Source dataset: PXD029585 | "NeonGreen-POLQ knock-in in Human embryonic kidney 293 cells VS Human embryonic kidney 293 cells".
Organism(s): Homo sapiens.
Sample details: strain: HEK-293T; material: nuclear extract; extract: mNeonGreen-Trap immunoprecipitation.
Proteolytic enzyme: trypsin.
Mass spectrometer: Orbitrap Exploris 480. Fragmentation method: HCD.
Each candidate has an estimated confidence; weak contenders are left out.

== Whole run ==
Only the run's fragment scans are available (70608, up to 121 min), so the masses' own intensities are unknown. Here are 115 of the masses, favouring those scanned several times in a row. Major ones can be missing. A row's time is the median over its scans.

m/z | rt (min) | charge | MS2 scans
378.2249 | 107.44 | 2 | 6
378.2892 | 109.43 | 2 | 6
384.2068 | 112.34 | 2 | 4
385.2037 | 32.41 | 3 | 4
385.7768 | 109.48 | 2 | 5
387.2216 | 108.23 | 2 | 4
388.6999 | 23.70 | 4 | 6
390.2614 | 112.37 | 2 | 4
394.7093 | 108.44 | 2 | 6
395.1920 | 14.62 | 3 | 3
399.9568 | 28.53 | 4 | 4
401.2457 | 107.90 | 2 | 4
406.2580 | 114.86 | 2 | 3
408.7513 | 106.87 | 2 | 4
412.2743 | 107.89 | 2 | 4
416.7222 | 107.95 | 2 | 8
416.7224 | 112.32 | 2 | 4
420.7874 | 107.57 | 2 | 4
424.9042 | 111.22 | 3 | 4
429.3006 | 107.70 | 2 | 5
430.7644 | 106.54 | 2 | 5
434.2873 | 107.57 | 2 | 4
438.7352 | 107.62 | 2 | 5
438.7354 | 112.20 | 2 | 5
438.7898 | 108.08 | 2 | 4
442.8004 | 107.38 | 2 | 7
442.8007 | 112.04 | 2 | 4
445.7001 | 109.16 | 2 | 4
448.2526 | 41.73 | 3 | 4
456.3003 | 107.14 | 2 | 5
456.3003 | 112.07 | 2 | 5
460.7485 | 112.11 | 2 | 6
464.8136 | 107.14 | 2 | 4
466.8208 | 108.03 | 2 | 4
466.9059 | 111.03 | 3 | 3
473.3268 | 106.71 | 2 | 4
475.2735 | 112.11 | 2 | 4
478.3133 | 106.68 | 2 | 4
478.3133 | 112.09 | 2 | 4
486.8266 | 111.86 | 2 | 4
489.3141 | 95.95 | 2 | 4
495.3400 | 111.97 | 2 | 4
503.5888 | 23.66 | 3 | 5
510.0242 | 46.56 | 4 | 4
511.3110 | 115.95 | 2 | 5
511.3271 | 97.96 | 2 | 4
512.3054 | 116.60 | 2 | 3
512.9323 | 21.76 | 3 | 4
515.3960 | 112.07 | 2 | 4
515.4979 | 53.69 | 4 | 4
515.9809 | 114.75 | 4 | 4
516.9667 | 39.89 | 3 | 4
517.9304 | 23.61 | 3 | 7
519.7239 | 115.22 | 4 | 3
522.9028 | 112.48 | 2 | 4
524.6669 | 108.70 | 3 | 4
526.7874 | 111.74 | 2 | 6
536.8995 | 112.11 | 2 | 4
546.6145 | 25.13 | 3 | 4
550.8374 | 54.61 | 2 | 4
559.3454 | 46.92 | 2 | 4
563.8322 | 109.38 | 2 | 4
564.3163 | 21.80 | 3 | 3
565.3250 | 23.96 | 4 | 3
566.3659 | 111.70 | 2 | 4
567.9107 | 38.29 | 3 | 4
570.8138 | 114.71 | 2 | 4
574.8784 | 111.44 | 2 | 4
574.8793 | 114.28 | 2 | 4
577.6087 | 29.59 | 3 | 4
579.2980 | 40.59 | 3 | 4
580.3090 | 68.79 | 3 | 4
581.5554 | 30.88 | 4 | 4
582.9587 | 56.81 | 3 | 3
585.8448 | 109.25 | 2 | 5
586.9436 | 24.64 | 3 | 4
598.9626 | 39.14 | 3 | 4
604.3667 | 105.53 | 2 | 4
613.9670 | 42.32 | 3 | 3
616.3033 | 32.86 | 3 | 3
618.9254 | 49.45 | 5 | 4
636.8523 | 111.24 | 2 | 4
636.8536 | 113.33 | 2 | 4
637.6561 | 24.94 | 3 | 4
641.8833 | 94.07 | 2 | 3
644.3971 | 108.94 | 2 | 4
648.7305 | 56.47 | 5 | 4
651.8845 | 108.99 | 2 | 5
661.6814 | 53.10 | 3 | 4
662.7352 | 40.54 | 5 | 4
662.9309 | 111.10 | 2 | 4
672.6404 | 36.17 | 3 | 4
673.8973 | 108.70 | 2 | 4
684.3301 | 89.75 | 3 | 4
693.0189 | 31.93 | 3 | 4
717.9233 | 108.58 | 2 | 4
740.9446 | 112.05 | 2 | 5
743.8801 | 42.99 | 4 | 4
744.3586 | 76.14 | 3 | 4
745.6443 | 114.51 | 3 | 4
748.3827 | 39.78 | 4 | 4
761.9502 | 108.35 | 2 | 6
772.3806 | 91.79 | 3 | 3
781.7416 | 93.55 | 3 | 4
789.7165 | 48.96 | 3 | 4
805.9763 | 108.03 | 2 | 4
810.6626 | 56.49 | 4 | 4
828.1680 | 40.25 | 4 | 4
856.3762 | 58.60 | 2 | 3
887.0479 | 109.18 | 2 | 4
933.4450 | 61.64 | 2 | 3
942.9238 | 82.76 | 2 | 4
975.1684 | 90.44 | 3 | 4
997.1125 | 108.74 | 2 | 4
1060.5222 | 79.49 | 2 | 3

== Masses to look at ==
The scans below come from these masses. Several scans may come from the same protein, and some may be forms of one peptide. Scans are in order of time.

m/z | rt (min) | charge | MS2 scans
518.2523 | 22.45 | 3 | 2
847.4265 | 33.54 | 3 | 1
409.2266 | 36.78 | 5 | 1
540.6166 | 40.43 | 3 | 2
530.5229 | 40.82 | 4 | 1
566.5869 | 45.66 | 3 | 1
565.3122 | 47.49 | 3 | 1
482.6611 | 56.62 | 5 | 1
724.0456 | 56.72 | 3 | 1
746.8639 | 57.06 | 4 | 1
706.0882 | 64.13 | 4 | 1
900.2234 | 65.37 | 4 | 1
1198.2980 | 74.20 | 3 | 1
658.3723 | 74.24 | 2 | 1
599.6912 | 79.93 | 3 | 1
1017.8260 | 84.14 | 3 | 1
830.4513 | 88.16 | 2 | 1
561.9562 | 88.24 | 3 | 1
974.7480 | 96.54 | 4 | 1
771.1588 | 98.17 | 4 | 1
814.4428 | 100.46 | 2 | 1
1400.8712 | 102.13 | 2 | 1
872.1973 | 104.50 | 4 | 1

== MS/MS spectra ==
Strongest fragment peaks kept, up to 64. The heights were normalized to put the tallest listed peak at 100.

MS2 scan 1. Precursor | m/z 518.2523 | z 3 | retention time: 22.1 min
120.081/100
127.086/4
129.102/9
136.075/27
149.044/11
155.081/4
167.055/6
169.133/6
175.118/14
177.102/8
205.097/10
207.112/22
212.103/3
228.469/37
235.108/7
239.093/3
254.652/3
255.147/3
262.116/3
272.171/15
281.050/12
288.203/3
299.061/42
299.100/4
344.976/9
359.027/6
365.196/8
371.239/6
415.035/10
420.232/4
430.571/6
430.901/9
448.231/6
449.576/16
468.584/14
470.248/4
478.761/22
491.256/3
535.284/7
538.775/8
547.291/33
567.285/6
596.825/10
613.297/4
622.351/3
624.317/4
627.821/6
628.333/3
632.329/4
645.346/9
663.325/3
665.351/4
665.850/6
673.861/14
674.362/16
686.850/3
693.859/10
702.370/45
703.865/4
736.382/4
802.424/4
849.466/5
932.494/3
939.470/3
Leading candidate: AYANHM[Oxidation]INNHVPR - 99%
Fragment ions: 136.075 = Y immonium, 175.118 = y1, 207.112 = a2, 235.108 = b2, 254.652 = y4(2+), 255.147 = y2-NH3, 272.171 = y2, 371.239 = y3, 535.284 = y9-CH4SO(2+), 567.285 = y9(2+), 736.382 = y6, 849.466 = y7

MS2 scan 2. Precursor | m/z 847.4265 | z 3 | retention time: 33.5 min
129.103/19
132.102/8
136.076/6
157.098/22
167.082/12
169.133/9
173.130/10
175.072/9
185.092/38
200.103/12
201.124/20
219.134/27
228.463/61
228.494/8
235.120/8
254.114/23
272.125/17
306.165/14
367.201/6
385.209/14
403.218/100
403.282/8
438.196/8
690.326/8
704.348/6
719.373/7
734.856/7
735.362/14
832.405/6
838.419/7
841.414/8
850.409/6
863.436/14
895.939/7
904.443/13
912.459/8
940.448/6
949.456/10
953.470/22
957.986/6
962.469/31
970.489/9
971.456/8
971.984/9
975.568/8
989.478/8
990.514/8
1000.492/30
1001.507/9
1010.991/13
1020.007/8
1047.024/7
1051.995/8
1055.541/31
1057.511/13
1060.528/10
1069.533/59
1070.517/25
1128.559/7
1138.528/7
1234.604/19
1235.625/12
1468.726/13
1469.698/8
Leading candidate: AQTQSPHLHPHPHPSTSTPVPSSI - 90%
Fragment ions: 132.102 = y1, 157.098 = SP-CO internal, 167.082 = SP-H2O internal, 175.072 = SS internal, 185.092 = SP internal, 200.103 = b2, 201.124 = y2-H2O, 219.134 = y2, 235.120 = PH internal, 254.114 = PSS-H2O internal, 272.125 = PSS internal, 306.165 = y3, 385.209 = y4-H2O, 403.218 = y4, 719.373 = PHLHPH internal, 734.856 = b13(2+), 841.414 = precursor-H2O(3+), 863.436 = b8, 962.469 = b18-H2O(2+), 971.456 = b18(2+), 1000.492 = b9, 1010.991 = b19-H2O(2+), 1020.007 = b19(2+), 1060.528 = b20-H2O(2+), 1069.533 = b20(2+), 1234.604 = b11, 1468.726 = b13

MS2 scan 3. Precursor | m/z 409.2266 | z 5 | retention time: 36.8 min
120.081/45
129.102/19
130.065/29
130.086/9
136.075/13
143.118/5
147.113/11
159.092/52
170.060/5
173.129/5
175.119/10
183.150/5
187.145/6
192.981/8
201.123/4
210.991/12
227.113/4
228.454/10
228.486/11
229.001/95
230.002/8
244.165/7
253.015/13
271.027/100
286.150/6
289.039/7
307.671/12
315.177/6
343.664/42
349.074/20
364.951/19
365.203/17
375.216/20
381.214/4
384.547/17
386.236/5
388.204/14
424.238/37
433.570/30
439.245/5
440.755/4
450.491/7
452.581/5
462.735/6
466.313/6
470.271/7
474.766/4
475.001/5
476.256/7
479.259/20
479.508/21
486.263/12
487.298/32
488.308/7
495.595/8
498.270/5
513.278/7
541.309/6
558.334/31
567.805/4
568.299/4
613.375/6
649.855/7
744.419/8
Leading candidate: RREEDVRPIFWASRPK - 99%
Fragment ions: 120.081 = F immonium, 129.102 = y1-H2O, 130.086 = y1-NH3, 147.113 = y1, 159.092 = W immonium, 244.165 = y2, 286.150 = b4(2+), 315.177 = ASR internal, 343.664 = b5(2+), 384.547 = b9(3+), 424.238 = b3-H2O, 433.570 = b10(3+), 462.735 = b7-NH3(2+), 466.313 = VRPI internal, 470.271 = y4-NH3, 487.298 = y4, 495.595 = b11(3+), 541.309 = y5-NH3, 558.334 = y5, 567.805 = b9-NH3(2+), 649.855 = b10(2+), 744.419 = y6

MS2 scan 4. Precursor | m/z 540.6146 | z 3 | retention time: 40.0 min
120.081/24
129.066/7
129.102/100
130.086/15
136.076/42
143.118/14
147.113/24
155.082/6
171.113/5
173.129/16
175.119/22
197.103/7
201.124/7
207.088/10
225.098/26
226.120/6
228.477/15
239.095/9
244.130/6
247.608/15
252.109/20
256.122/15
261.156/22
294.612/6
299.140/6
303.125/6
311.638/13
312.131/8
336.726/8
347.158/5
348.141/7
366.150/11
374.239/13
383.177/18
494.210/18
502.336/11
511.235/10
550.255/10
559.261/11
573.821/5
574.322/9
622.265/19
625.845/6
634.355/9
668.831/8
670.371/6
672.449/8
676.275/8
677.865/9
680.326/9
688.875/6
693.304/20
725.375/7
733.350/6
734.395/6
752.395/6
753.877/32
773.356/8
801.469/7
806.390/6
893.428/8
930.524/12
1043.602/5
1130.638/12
Leading candidate: IGLYRHFDETVNR - 90%
Fragment ions: 120.081 = F immonium, 136.076 = Y immonium, 143.118 = a2, 171.113 = b2, 175.119 = y1, 668.831 = y10(2+), 725.375 = y11(2+), 733.350 = y6, 753.877 = y12(2+)

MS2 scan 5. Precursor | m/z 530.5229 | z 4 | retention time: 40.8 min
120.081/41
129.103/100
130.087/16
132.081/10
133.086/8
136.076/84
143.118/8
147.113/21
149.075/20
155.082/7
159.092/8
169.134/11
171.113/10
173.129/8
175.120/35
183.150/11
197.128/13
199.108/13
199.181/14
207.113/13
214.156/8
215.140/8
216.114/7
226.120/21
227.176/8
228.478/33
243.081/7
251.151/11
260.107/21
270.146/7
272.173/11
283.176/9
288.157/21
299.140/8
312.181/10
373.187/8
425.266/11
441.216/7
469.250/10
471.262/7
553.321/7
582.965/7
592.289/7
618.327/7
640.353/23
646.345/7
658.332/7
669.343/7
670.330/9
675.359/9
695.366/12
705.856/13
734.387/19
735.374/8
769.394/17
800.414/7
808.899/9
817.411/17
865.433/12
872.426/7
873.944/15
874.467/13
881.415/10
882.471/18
Leading candidate: MQILEDHNKQLESQLHR - 99%
Fragment ions: 175.120 = y1, 243.081 = b2-NH3, 260.107 = b2, 312.181 = y2, 373.187 = b3, 425.266 = y3, 469.250 = b4-NH3, 553.321 = y4, 582.965 = y14(3+), 618.327 = y10-NH3(2+), 640.353 = y5, 695.366 = y11(2+), 769.394 = y6, 808.899 = y13-NH3(2+), 817.411 = y13(2+), 865.433 = y14-NH3(2+), 873.944 = y14(2+), 882.471 = y7

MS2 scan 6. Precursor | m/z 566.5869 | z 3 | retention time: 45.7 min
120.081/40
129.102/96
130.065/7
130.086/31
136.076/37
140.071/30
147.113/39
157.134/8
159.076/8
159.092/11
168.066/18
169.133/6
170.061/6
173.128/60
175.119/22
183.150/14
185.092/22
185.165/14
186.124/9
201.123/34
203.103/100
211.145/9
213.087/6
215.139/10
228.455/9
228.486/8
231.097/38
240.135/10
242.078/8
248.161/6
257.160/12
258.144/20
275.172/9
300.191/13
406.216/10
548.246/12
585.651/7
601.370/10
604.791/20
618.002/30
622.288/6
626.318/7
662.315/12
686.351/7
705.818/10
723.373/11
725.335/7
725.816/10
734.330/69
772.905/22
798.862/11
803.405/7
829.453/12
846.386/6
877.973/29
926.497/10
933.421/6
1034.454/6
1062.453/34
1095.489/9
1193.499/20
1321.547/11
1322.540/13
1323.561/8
Leading candidate: TEGSDLCDRVSEMQK - 99%
Fragment ions: 129.102 = y1-H2O, 130.086 = y1-NH3, 147.113 = y1, 203.103 = a2, 213.087 = b2-H2O, 231.097 = b2, 257.160 = y2-H2O, 258.144 = y2-NH3, 275.172 = y2, 406.216 = y3, 548.246 = y9(2+), 604.791 = y10(2+), 622.288 = y5, 662.315 = y11(2+), 705.818 = y12(2+), 725.335 = y13-H2O(2+), 725.816 = y13-NH3(2+), 734.330 = y13(2+), 798.862 = y14(2+), 1095.489 = y9

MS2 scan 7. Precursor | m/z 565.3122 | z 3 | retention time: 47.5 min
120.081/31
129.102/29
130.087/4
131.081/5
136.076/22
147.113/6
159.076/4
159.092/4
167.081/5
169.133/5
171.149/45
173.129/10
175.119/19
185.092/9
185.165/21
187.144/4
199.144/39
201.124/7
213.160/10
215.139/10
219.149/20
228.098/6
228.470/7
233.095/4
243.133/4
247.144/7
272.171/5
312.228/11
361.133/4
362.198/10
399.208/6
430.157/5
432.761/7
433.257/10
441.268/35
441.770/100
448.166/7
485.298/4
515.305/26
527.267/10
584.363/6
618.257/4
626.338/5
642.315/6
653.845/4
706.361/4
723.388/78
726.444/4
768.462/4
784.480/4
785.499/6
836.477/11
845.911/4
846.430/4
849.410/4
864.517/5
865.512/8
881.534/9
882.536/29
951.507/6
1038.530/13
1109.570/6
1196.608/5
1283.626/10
Leading candidate: VVLVSSASDIPVQSHR - 99%
Fragment ions: 171.149 = a2, 175.119 = y1, 199.144 = b2, 312.228 = b3, 361.133 = SASD internal, 362.198 = y6(2+), 399.208 = y3, 527.267 = y4, 626.338 = y5, 642.315 = y12(2+), 706.361 = y6-NH3, 723.388 = y6, 836.477 = y7, 951.507 = y8, 1038.530 = y9, 1109.570 = y10, 1196.608 = y11, 1283.626 = y12

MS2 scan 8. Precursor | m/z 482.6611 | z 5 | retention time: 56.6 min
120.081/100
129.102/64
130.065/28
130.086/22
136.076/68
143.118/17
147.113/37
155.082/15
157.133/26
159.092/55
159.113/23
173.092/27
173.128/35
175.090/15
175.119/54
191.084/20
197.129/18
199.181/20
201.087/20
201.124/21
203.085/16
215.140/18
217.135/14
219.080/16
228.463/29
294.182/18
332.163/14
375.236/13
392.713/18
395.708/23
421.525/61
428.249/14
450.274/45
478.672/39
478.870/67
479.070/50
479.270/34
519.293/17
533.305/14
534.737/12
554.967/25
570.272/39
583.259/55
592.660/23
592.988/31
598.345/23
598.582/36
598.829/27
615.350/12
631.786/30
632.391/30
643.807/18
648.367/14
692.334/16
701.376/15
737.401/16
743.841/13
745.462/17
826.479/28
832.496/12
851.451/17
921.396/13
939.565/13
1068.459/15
Leading candidate: AEGTGKTPVQWESVLDLSVHKK - 60%; another sequence or form - 40%
Fragment ions: 129.102 = y1-H2O, 130.086 = y1-NH3, 147.113 = y1, 159.092 = W immonium, 173.092 = a2, 201.087 = b2, 826.479 = y7, 939.565 = y8

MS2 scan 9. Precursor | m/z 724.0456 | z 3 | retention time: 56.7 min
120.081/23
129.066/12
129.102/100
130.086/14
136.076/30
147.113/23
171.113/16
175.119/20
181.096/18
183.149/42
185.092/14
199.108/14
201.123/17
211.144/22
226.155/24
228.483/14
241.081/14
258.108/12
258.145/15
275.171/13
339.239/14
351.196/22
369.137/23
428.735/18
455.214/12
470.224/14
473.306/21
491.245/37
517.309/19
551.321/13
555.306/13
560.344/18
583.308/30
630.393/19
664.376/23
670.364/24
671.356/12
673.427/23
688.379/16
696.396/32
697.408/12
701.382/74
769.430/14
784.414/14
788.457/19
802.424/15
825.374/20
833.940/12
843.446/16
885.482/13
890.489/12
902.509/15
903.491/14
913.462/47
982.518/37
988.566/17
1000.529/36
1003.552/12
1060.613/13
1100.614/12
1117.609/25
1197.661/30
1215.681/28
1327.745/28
Leading candidate: QEQINTEPLEDTVLSPTKK - 90%
Fragment ions: 129.102 = y1-H2O, 130.086 = y1-NH3, 147.113 = y1, 241.081 = b2-NH3, 258.108 = b2, 369.137 = b3-NH3, 473.306 = y4, 560.344 = y5, 664.376 = y12(2+), 673.427 = y6, 825.374 = b7-H2O, 988.566 = y9, 1117.609 = y10, 1327.745 = y12

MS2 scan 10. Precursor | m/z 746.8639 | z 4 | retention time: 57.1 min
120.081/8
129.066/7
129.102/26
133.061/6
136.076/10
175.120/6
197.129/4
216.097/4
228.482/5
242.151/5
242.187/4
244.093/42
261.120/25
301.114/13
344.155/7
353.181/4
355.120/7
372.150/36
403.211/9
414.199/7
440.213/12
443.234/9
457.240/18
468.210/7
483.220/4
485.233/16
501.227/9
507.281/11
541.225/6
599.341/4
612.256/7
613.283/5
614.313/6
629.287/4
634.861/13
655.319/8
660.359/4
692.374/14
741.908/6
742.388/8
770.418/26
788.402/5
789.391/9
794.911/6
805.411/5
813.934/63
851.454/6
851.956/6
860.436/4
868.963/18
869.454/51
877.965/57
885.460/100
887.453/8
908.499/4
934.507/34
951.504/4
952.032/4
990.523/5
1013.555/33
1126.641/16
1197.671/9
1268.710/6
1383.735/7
Leading candidate: TAREPAYPAAALYPAHGAADTAYPYGYR - 60%; another sequence or form - 40%
Fragment ions: 136.076 = Y immonium, 175.120 = y1, 655.319 = y5, 789.391 = b7, 860.436 = b17-H2O(2+), 869.454 = b17(2+)

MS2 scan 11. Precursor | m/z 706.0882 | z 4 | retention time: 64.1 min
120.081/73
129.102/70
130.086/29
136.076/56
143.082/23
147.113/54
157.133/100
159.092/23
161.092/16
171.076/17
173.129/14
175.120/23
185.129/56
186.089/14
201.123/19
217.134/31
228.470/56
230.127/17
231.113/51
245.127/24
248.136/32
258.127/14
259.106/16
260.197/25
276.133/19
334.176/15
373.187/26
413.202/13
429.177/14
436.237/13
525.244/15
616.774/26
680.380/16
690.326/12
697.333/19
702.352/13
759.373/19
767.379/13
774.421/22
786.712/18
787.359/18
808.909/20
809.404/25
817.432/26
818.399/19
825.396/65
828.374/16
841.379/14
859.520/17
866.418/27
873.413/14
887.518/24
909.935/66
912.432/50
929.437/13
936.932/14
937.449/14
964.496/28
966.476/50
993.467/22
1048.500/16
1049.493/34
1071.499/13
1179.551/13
Leading candidate: QFSTPFQLQCHLENVHSPYESTTK - 90%
Fragment ions: 120.081 = F immonium, 129.102 = y1-H2O, 130.086 = y1-NH3, 136.076 = Y immonium, 147.113 = y1, 248.136 = a2, 258.127 = b2-H2O, 259.106 = b2-NH3, 276.133 = b2, 373.187 = PFQ internal, 413.202 = y7(2+), 436.237 = y4, 525.244 = y9(2+), 690.326 = b6-H2O, 786.712 = y20(3+), 818.399 = b7-H2O, 825.396 = y7, 828.374 = b14-H2O(2+), 912.432 = y8, 936.932 = y16(2+), 993.467 = y17(2+), 1048.500 = y18-H2O(2+), 1049.493 = y9, 1179.551 = y20(2+)

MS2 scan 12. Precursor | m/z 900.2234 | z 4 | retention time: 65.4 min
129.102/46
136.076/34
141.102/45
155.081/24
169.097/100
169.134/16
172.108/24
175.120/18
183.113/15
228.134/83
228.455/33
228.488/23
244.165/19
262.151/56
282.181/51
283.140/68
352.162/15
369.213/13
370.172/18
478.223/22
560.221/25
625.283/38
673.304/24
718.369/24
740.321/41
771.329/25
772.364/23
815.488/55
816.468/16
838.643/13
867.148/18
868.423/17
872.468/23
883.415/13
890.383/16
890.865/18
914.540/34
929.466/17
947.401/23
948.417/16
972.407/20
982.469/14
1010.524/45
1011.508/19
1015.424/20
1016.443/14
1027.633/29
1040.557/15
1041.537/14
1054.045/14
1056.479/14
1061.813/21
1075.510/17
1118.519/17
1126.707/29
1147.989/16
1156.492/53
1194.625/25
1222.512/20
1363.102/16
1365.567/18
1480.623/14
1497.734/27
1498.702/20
Leading candidate: TAPVASTPSSTPIPALSPPTKVPEPNENVGDAVQTK - 60%; another sequence or form - 40%
Fragment ions: 129.102 = y1-H2O, 155.081 = b2-H2O, 369.213 = b4, 718.369 = y7, 982.469 = b11-H2O, 1010.524 = y19(2+), 1054.045 = y20(2+), 1194.625 = y23(2+), 1497.734 = y14
Looks chimeric with: LNVCVSKQPAIMPGQSYGLEDGSCSYKDFSESR/4 at m/z 899.67, with 175.120 = y1, 228.134 = b2, 262.151 = y2, 478.223 = y4, 740.321 = y6, 868.423 = y7, 872.468 = b8, 1040.557 = b10, 1118.519 = y9

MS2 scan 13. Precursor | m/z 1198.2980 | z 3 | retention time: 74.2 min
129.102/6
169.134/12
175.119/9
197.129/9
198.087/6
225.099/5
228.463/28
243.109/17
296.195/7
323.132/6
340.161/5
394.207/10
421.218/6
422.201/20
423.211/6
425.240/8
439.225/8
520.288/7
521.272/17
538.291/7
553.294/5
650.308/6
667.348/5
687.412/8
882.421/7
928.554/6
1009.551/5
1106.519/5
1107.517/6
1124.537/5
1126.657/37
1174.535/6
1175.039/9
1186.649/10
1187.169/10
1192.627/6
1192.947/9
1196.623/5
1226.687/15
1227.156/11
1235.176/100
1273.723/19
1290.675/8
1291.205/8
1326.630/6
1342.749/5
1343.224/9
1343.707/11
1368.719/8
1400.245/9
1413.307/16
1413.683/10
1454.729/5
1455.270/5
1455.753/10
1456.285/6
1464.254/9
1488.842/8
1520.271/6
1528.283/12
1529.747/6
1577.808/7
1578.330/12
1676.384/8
Leading candidate: QNPVVEQNSQPPSGLSSNQLSKFPTQISLAQLR - 90%
Fragment ions: 169.134 = PV-CO internal, 175.119 = y1, 197.129 = PV internal, 225.099 = b2-H2O, 243.109 = b2, 296.195 = PVV internal, 323.132 = b3-NH3, 340.161 = b3, 421.218 = b4-H2O, 422.201 = b4-NH3, 425.240 = PVVE internal, 439.225 = b4, 520.288 = b5-H2O, 521.272 = b5-NH3, 538.291 = b5, 553.294 = PVVEQ internal, 650.308 = b6-NH3, 667.348 = b6, 687.412 = y6, 928.554 = y8, 1009.551 = y18(2+), 1106.519 = b10-H2O, 1107.517 = b10-NH3, 1124.537 = b10, 1126.657 = y10, 1186.649 = y22(2+), 1192.627 = precursor-NH3(3+), 1235.176 = y23(2+), 1273.723 = y11, 1290.675 = y24-NH3(2+), 1455.270 = y27-NH3(2+), 1488.842 = y13, 1528.283 = y28(2+), 1577.808 = y29(2+)

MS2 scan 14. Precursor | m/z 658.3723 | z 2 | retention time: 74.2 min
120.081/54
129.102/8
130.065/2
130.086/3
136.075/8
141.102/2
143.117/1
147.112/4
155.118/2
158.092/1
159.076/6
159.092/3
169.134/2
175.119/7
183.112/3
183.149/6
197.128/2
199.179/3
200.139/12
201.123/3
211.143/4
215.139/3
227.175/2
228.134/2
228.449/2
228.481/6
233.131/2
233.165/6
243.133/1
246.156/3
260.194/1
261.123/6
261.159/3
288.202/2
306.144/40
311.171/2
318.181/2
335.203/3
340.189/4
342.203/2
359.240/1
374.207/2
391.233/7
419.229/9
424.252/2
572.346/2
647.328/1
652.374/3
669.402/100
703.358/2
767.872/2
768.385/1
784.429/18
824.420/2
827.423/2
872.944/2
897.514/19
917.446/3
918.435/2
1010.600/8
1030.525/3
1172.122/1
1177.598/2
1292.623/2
Leading candidate: unknown

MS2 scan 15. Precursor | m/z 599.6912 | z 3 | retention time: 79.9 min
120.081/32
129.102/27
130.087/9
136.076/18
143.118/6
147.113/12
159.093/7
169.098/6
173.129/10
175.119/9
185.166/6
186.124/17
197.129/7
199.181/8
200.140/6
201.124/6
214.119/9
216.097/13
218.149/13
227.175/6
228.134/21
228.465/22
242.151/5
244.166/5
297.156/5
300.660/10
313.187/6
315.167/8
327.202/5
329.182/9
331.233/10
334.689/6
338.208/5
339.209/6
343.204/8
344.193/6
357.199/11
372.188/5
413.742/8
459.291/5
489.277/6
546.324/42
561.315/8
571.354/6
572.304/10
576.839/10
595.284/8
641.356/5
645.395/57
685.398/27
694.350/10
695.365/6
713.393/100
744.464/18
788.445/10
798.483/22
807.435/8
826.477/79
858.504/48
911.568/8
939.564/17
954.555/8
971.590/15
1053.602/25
Leading candidate: VRESQLLLNVVSQLAK - 99%
Fragment ions: 120.081 = b2-NH3(2+), 129.102 = y1-H2O, 130.087 = y1-NH3, 147.113 = y1, 186.124 = NV-CO internal, 199.181 = LL-CO internal, 200.140 = y2-H2O, 201.124 = y2-NH3, 214.119 = NV internal, 216.097 = SQ internal, 218.149 = y2, 227.175 = LL internal, 228.134 = LN internal, 242.151 = QL internal, 297.156 = VSQ-H2O internal, 300.660 = b5(2+), 313.187 = NVV internal, 315.167 = VSQ internal, 327.202 = LNV internal, 329.182 = SQL internal, 331.233 = y3, 357.199 = b6(2+), 413.742 = b7(2+), 459.291 = y4, 546.324 = y5, 576.839 = b10(2+), 645.395 = y6, 685.398 = a6, 713.393 = b6, 744.464 = y7, 798.483 = a7, 826.477 = b7, 858.504 = y8, 911.568 = a8, 939.564 = b8, 954.555 = y9-NH3, 971.590 = y9, 1053.602 = b9

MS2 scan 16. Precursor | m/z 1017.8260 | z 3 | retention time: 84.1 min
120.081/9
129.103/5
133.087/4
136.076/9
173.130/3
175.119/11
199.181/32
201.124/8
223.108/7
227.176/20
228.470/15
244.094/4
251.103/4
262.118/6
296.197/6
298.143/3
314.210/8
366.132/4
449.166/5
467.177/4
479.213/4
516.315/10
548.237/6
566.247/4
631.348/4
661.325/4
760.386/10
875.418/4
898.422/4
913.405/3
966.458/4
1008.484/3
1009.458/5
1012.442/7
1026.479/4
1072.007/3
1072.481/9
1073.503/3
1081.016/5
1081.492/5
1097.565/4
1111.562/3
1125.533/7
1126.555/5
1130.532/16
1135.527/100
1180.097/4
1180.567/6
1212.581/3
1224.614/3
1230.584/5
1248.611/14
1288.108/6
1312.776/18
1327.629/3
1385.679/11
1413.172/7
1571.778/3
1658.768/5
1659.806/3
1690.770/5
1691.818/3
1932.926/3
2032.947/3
Leading candidate: ILSYDTVVQTTGDSWHIPYDEDLVER - 99%
Fragment ions: 136.076 = Y immonium, 173.130 = LS-CO internal, 175.119 = y1, 199.181 = a2, 201.124 = LS internal, 223.108 = SY-CO internal, 227.176 = b2, 251.103 = SY internal, 296.197 = b3-H2O, 314.210 = b3, 366.132 = SYD internal, 467.177 = SYDT internal, 479.213 = LSYD internal, 516.315 = y4, 631.348 = y5, 760.386 = y6, 875.418 = y7, 966.458 = y16(2+), 1072.007 = y18-H2O(2+), 1072.481 = y18-NH3(2+), 1081.016 = y18(2+), 1130.532 = y19(2+), 1135.527 = y9, 1230.584 = y21(2+), 1248.611 = y10, 1288.108 = y22(2+), 1385.679 = y11, 1413.172 = y24(2+), 1571.778 = y12, 1658.768 = y13, 2032.947 = y17

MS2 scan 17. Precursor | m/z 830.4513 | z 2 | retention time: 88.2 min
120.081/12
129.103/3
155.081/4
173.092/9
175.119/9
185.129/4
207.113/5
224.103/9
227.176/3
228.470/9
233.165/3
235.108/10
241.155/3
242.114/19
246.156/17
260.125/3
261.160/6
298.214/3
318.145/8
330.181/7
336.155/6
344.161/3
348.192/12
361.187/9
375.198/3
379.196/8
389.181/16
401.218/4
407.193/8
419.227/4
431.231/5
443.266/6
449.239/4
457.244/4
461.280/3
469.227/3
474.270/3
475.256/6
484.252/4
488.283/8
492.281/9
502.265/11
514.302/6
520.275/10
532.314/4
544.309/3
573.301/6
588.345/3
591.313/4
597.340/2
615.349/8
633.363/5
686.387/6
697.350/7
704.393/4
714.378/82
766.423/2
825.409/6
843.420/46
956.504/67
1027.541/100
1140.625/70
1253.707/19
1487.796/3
Leading candidate: ATSFLLALEPELEAR - 99%
Fragment ions: 120.081 = F immonium, 155.081 = b2-H2O, 173.092 = b2, 175.119 = y1, 185.129 = LA internal, 207.113 = SF-CO internal, 227.176 = LL internal, 233.165 = FL-CO internal, 235.108 = SF internal, 242.114 = b3-H2O, 246.156 = y2, 260.125 = b3, 261.160 = FL internal, 298.214 = LLA internal, 318.145 = TSF-H2O internal, 330.181 = SFL-H2O internal, 336.155 = TSF internal, 348.192 = SFL internal, 375.198 = y3, 379.196 = a4, 389.181 = b4-H2O, 407.193 = b4, 449.239 = TSFL internal, 469.227 = LEPE internal, 488.283 = y4, 492.281 = a5, 502.265 = b5-H2O, 520.275 = b5, 615.349 = b6-H2O, 633.363 = b6, 686.387 = b7-H2O, 697.350 = y6-NH3, 704.393 = b7, 714.378 = y6, 825.409 = y7-H2O, 843.420 = y7, 956.504 = y8, 1027.541 = y9, 1140.625 = y10, 1253.707 = y11

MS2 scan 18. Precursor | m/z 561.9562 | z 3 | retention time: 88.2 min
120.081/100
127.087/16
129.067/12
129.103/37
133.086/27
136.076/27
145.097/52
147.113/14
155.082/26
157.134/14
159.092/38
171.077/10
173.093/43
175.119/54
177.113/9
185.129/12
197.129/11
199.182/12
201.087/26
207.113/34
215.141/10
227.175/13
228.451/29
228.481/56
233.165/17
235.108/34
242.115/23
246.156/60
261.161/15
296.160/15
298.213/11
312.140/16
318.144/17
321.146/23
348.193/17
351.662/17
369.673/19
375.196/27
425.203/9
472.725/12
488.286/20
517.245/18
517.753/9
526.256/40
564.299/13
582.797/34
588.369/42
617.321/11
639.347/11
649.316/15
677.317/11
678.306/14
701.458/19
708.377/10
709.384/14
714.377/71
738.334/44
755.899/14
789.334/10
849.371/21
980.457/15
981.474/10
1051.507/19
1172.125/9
Against scan 17, the neutral mass is about 23.96 Da heavier. Recurring here: scan 17's b2, y1, y2, y3, y4 and y6. Shifted by that mass: scan 17's y8 to 980.457, y9 to 1051.507.
Leading candidate: ATSFLLALEPELEAR and an aluminium ion in place of three protons (+23.958 Da), position not fixed by the fragments - 90%
Fragment ions: 120.081 = F immonium, 145.097 = a2, 155.082 = b2-H2O, 157.134 = LA-CO internal, 173.093 = b2, 175.119 = y1, 185.129 = LA internal, 199.182 = LL-CO internal, 201.087 = EA internal, 207.113 = SF-CO internal, 227.175 = LL internal, 233.165 = FL-CO internal, 235.108 = SF internal, 242.115 = b3-H2O, 246.156 = y2, 261.161 = FL internal, 298.213 = LLA internal, 348.193 = SFL internal, 375.196 = y3, 488.286 = y4, 517.245 = y9-H2O(2+), 526.256 = y9(2+), 582.797 = y10(2+), 617.321 = y5, 639.347 = y11(2+), 714.377 = y6, 849.371 = y7-H2O, 980.457 = y8, 1051.507 = y9

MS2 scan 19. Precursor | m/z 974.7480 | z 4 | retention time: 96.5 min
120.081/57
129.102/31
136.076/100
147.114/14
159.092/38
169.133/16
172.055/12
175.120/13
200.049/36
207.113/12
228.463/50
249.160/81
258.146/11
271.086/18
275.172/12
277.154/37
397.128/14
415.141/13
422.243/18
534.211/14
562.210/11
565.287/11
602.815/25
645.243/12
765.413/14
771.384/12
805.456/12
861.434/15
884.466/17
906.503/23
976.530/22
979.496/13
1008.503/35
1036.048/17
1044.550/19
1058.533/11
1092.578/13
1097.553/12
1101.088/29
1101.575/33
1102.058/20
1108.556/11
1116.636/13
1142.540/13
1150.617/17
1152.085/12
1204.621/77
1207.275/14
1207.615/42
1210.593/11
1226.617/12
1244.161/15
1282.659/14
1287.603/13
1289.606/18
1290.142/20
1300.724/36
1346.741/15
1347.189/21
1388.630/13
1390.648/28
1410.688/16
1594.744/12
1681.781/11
Leading candidate: YLSFEAEEKLAEWVLTQREQQLPVNEETLFQK - 90%
Fragment ions: 120.081 = F immonium, 129.102 = y1-H2O, 136.076 = Y immonium, 147.114 = y1, 159.092 = W immonium, 249.160 = a2, 258.146 = y2-NH3, 275.172 = y2, 277.154 = b2, 422.243 = y3, 602.815 = y10(2+), 765.413 = y6, 976.530 = y24(3+), 1008.503 = y8, 1044.550 = y17(2+), 1092.578 = y18-NH3(2+), 1097.553 = b18(2+), 1101.088 = y18(2+), 1150.617 = y19(2+), 1204.621 = y10, 1207.275 = y30(3+), 1207.615 = y30(3+)+i, 1210.593 = b10, 1290.142 = b21(2+), 1410.688 = b12

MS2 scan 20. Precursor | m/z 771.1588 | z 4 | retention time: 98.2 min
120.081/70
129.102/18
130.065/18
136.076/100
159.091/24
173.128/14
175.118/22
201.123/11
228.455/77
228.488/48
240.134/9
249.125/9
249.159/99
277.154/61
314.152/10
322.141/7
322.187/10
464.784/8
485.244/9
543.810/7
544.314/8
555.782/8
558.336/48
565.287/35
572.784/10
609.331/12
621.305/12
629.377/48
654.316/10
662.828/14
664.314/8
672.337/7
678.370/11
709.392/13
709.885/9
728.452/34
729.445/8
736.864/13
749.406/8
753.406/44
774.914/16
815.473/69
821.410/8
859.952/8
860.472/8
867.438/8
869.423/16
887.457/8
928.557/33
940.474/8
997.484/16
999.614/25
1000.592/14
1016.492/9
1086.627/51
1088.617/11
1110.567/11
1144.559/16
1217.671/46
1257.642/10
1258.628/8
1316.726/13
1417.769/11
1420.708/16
Leading candidate: IYFPIRDSWNAGIMTVMSALSVAPSKAR - 99%
Fragment ions: 120.081 = F immonium, 136.076 = Y immonium, 159.091 = W immonium, 173.128 = TV-CO internal, 175.118 = y1, 201.123 = TV internal, 249.159 = a2, 277.154 = b2, 464.784 = y9(2+), 543.810 = y11(2+), 544.314 = y11(2+)+i, 558.336 = y5, 609.331 = y12(2+), 629.377 = y6, 709.392 = y14(2+), 728.452 = y7, 774.914 = y15(2+), 815.473 = y8, 859.952 = y17(2+), 928.557 = y9, 999.614 = y10, 1086.627 = y11, 1217.671 = y12, 1316.726 = y13, 1417.769 = y14, 1420.708 = b12

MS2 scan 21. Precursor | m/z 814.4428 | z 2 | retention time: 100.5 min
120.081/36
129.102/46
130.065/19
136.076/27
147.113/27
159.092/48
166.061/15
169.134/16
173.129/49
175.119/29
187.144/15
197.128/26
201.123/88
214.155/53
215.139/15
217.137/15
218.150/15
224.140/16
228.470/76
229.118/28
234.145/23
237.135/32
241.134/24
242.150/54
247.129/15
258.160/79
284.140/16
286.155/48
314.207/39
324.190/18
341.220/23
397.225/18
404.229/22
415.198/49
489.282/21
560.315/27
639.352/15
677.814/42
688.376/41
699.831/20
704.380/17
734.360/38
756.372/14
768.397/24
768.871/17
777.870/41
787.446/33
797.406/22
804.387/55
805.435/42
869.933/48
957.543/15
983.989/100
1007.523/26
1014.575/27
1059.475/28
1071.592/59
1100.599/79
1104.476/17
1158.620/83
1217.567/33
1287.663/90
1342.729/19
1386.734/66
Leading candidate: WVELPWLLEEVSK - 99%
Fragment ions: 129.102 = y1-H2O, 147.113 = y1, 159.092 = W immonium, 234.145 = y2, 258.160 = a2, 286.155 = b2, 415.198 = b3, 704.380 = y6, 805.435 = precursor-H2O(2+), 1100.599 = y9, 1342.729 = y11

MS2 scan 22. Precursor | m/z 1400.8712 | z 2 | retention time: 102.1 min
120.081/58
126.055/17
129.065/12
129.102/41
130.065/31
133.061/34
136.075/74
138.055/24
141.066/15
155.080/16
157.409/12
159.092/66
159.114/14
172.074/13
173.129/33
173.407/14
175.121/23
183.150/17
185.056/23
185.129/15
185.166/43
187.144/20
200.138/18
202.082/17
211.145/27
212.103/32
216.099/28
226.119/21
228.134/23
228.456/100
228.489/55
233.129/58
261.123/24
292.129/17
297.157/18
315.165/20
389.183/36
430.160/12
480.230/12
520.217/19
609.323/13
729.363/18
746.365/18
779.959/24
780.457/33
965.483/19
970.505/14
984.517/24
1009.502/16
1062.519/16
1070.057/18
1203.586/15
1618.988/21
Leading candidate: unassigned

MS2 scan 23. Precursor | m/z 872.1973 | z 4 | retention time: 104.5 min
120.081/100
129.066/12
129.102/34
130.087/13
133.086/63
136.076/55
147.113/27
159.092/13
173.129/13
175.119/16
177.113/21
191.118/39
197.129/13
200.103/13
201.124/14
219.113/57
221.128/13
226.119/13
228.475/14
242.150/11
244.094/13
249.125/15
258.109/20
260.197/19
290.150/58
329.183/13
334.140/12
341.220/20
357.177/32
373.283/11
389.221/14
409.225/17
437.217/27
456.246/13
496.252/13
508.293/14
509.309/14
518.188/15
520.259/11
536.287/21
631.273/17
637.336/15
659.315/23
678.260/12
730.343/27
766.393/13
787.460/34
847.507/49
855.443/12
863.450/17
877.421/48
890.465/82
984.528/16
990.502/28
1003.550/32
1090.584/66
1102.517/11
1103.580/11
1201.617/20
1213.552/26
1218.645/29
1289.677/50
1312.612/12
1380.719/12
Leading candidate: AGEVVPPAMYQFSQYVCQQTGLQIPQLPAPPK - 90%
Fragment ions: 120.081 = F immonium, 129.066 = b2, 129.102 = y1-H2O, 130.087 = y1-NH3, 136.076 = Y immonium, 147.113 = y1, 258.109 = b3, 329.183 = a4, 341.220 = y3, 357.177 = b4, 456.246 = b5, 509.309 = y5, 847.507 = y8

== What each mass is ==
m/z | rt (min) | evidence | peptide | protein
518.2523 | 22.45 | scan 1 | AYANHM[Oxidation]INNHVPR | POGZ
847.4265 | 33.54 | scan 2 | AQTQSPHLHPHPHPSTSTPVPSSI | HOXA4
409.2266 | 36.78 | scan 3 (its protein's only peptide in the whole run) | RREEDVRPIFWASRPK | MTHFR (rests on one peptide)
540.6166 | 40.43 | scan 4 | IGLYRHFDETVNR | RPN1
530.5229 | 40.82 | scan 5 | MQILEDHNKQLESQLHR | UTRN (or a close relative)
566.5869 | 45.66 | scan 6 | TEGSDLCDRVSEMQK | RPN1
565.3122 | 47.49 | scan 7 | VVLVSSASDIPVQSHR | UTRN
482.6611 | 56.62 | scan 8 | AEGTGKTPVQWESVLDLSVHKK (uncertain) | PRDM2, if the peptide is right
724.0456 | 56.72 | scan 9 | QEQINTEPLEDTVLSPTKK | POLR1G
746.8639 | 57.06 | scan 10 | TAREPAYPAAALYPAHGAADTAYPYGYR (uncertain) | HOXA4, if the peptide is right
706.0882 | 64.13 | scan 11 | QFSTPFQLQCHLENVHSPYESTTK | POGZ
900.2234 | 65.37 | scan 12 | TAPVASTPSSTPIPALSPPTKVPEPNENVGDAVQTK (uncertain) | POGZ, if the peptide is right
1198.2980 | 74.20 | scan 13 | QNPVVEQNSQPPSGLSSNQLSKFPTQISLAQLR | TRIM24
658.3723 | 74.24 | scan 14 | no label | -
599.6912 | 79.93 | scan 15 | VRESQLLLNVVSQLAK | PRORP
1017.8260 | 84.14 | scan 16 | ILSYDTVVQTTGDSWHIPYDEDLVER | PRORP
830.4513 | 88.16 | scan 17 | ATSFLLALEPELEAR | RPN1
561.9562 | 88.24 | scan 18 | ATSFLLALEPELEAR, carrying an aluminium ion in place of three protons (+23.958 Da) at an undetermined site | RPN1
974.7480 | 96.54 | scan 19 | YLSFEAEEKLAEWVLTQREQQLPVNEETLFQK | POGZ
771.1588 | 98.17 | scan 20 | IYFPIRDSWNAGIMTVMSALSVAPSKAR | MICOS13
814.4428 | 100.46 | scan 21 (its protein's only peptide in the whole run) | WVELPWLLEEVSK | ZNF483 (rests on one peptide)
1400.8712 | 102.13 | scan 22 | no label | -
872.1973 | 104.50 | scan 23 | AGEVVPPAMYQFSQYVCQQTGLQIPQLPAPPK | MICOS13

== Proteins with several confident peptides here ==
- Scans 1, 11 and 19: 3 peptides of Pogo transposable element with ZNF domain (POGZ, Q7Z3K3). These scans cover residues 538-561, 785-797 and 1022-1053 of its 1410 residues. Scan 12 may belong here too.
- Scans 4, 6, 17 and 18: 3 peptides of Dolichyl-diphosphooligosaccharide--protein glycosyltransferase subunit 1 (RPN1, P04843). These scans cover residues 66-80, 490-502 and 539-553 of its 607 residues.
- Scans 5 and 7: 2 peptides of Utrophin (UTRN, P46939). These scans cover residues 2206-2221 and 3332-3348 of its 3433 residues. 1 of the peptides could also come from a close relative.
- Scans 15 and 16: 2 peptides of Mitochondrial ribonuclease P catalytic subunit (PRORP, O15091). These scans cover residues 420-435 and 542-567 of its 583 residues.
- Scans 20 and 23: 2 peptides of MICOS complex subunit MIC13 (MICOS13, Q5XKP0). These scans cover residues 44-103 of its 118 residues.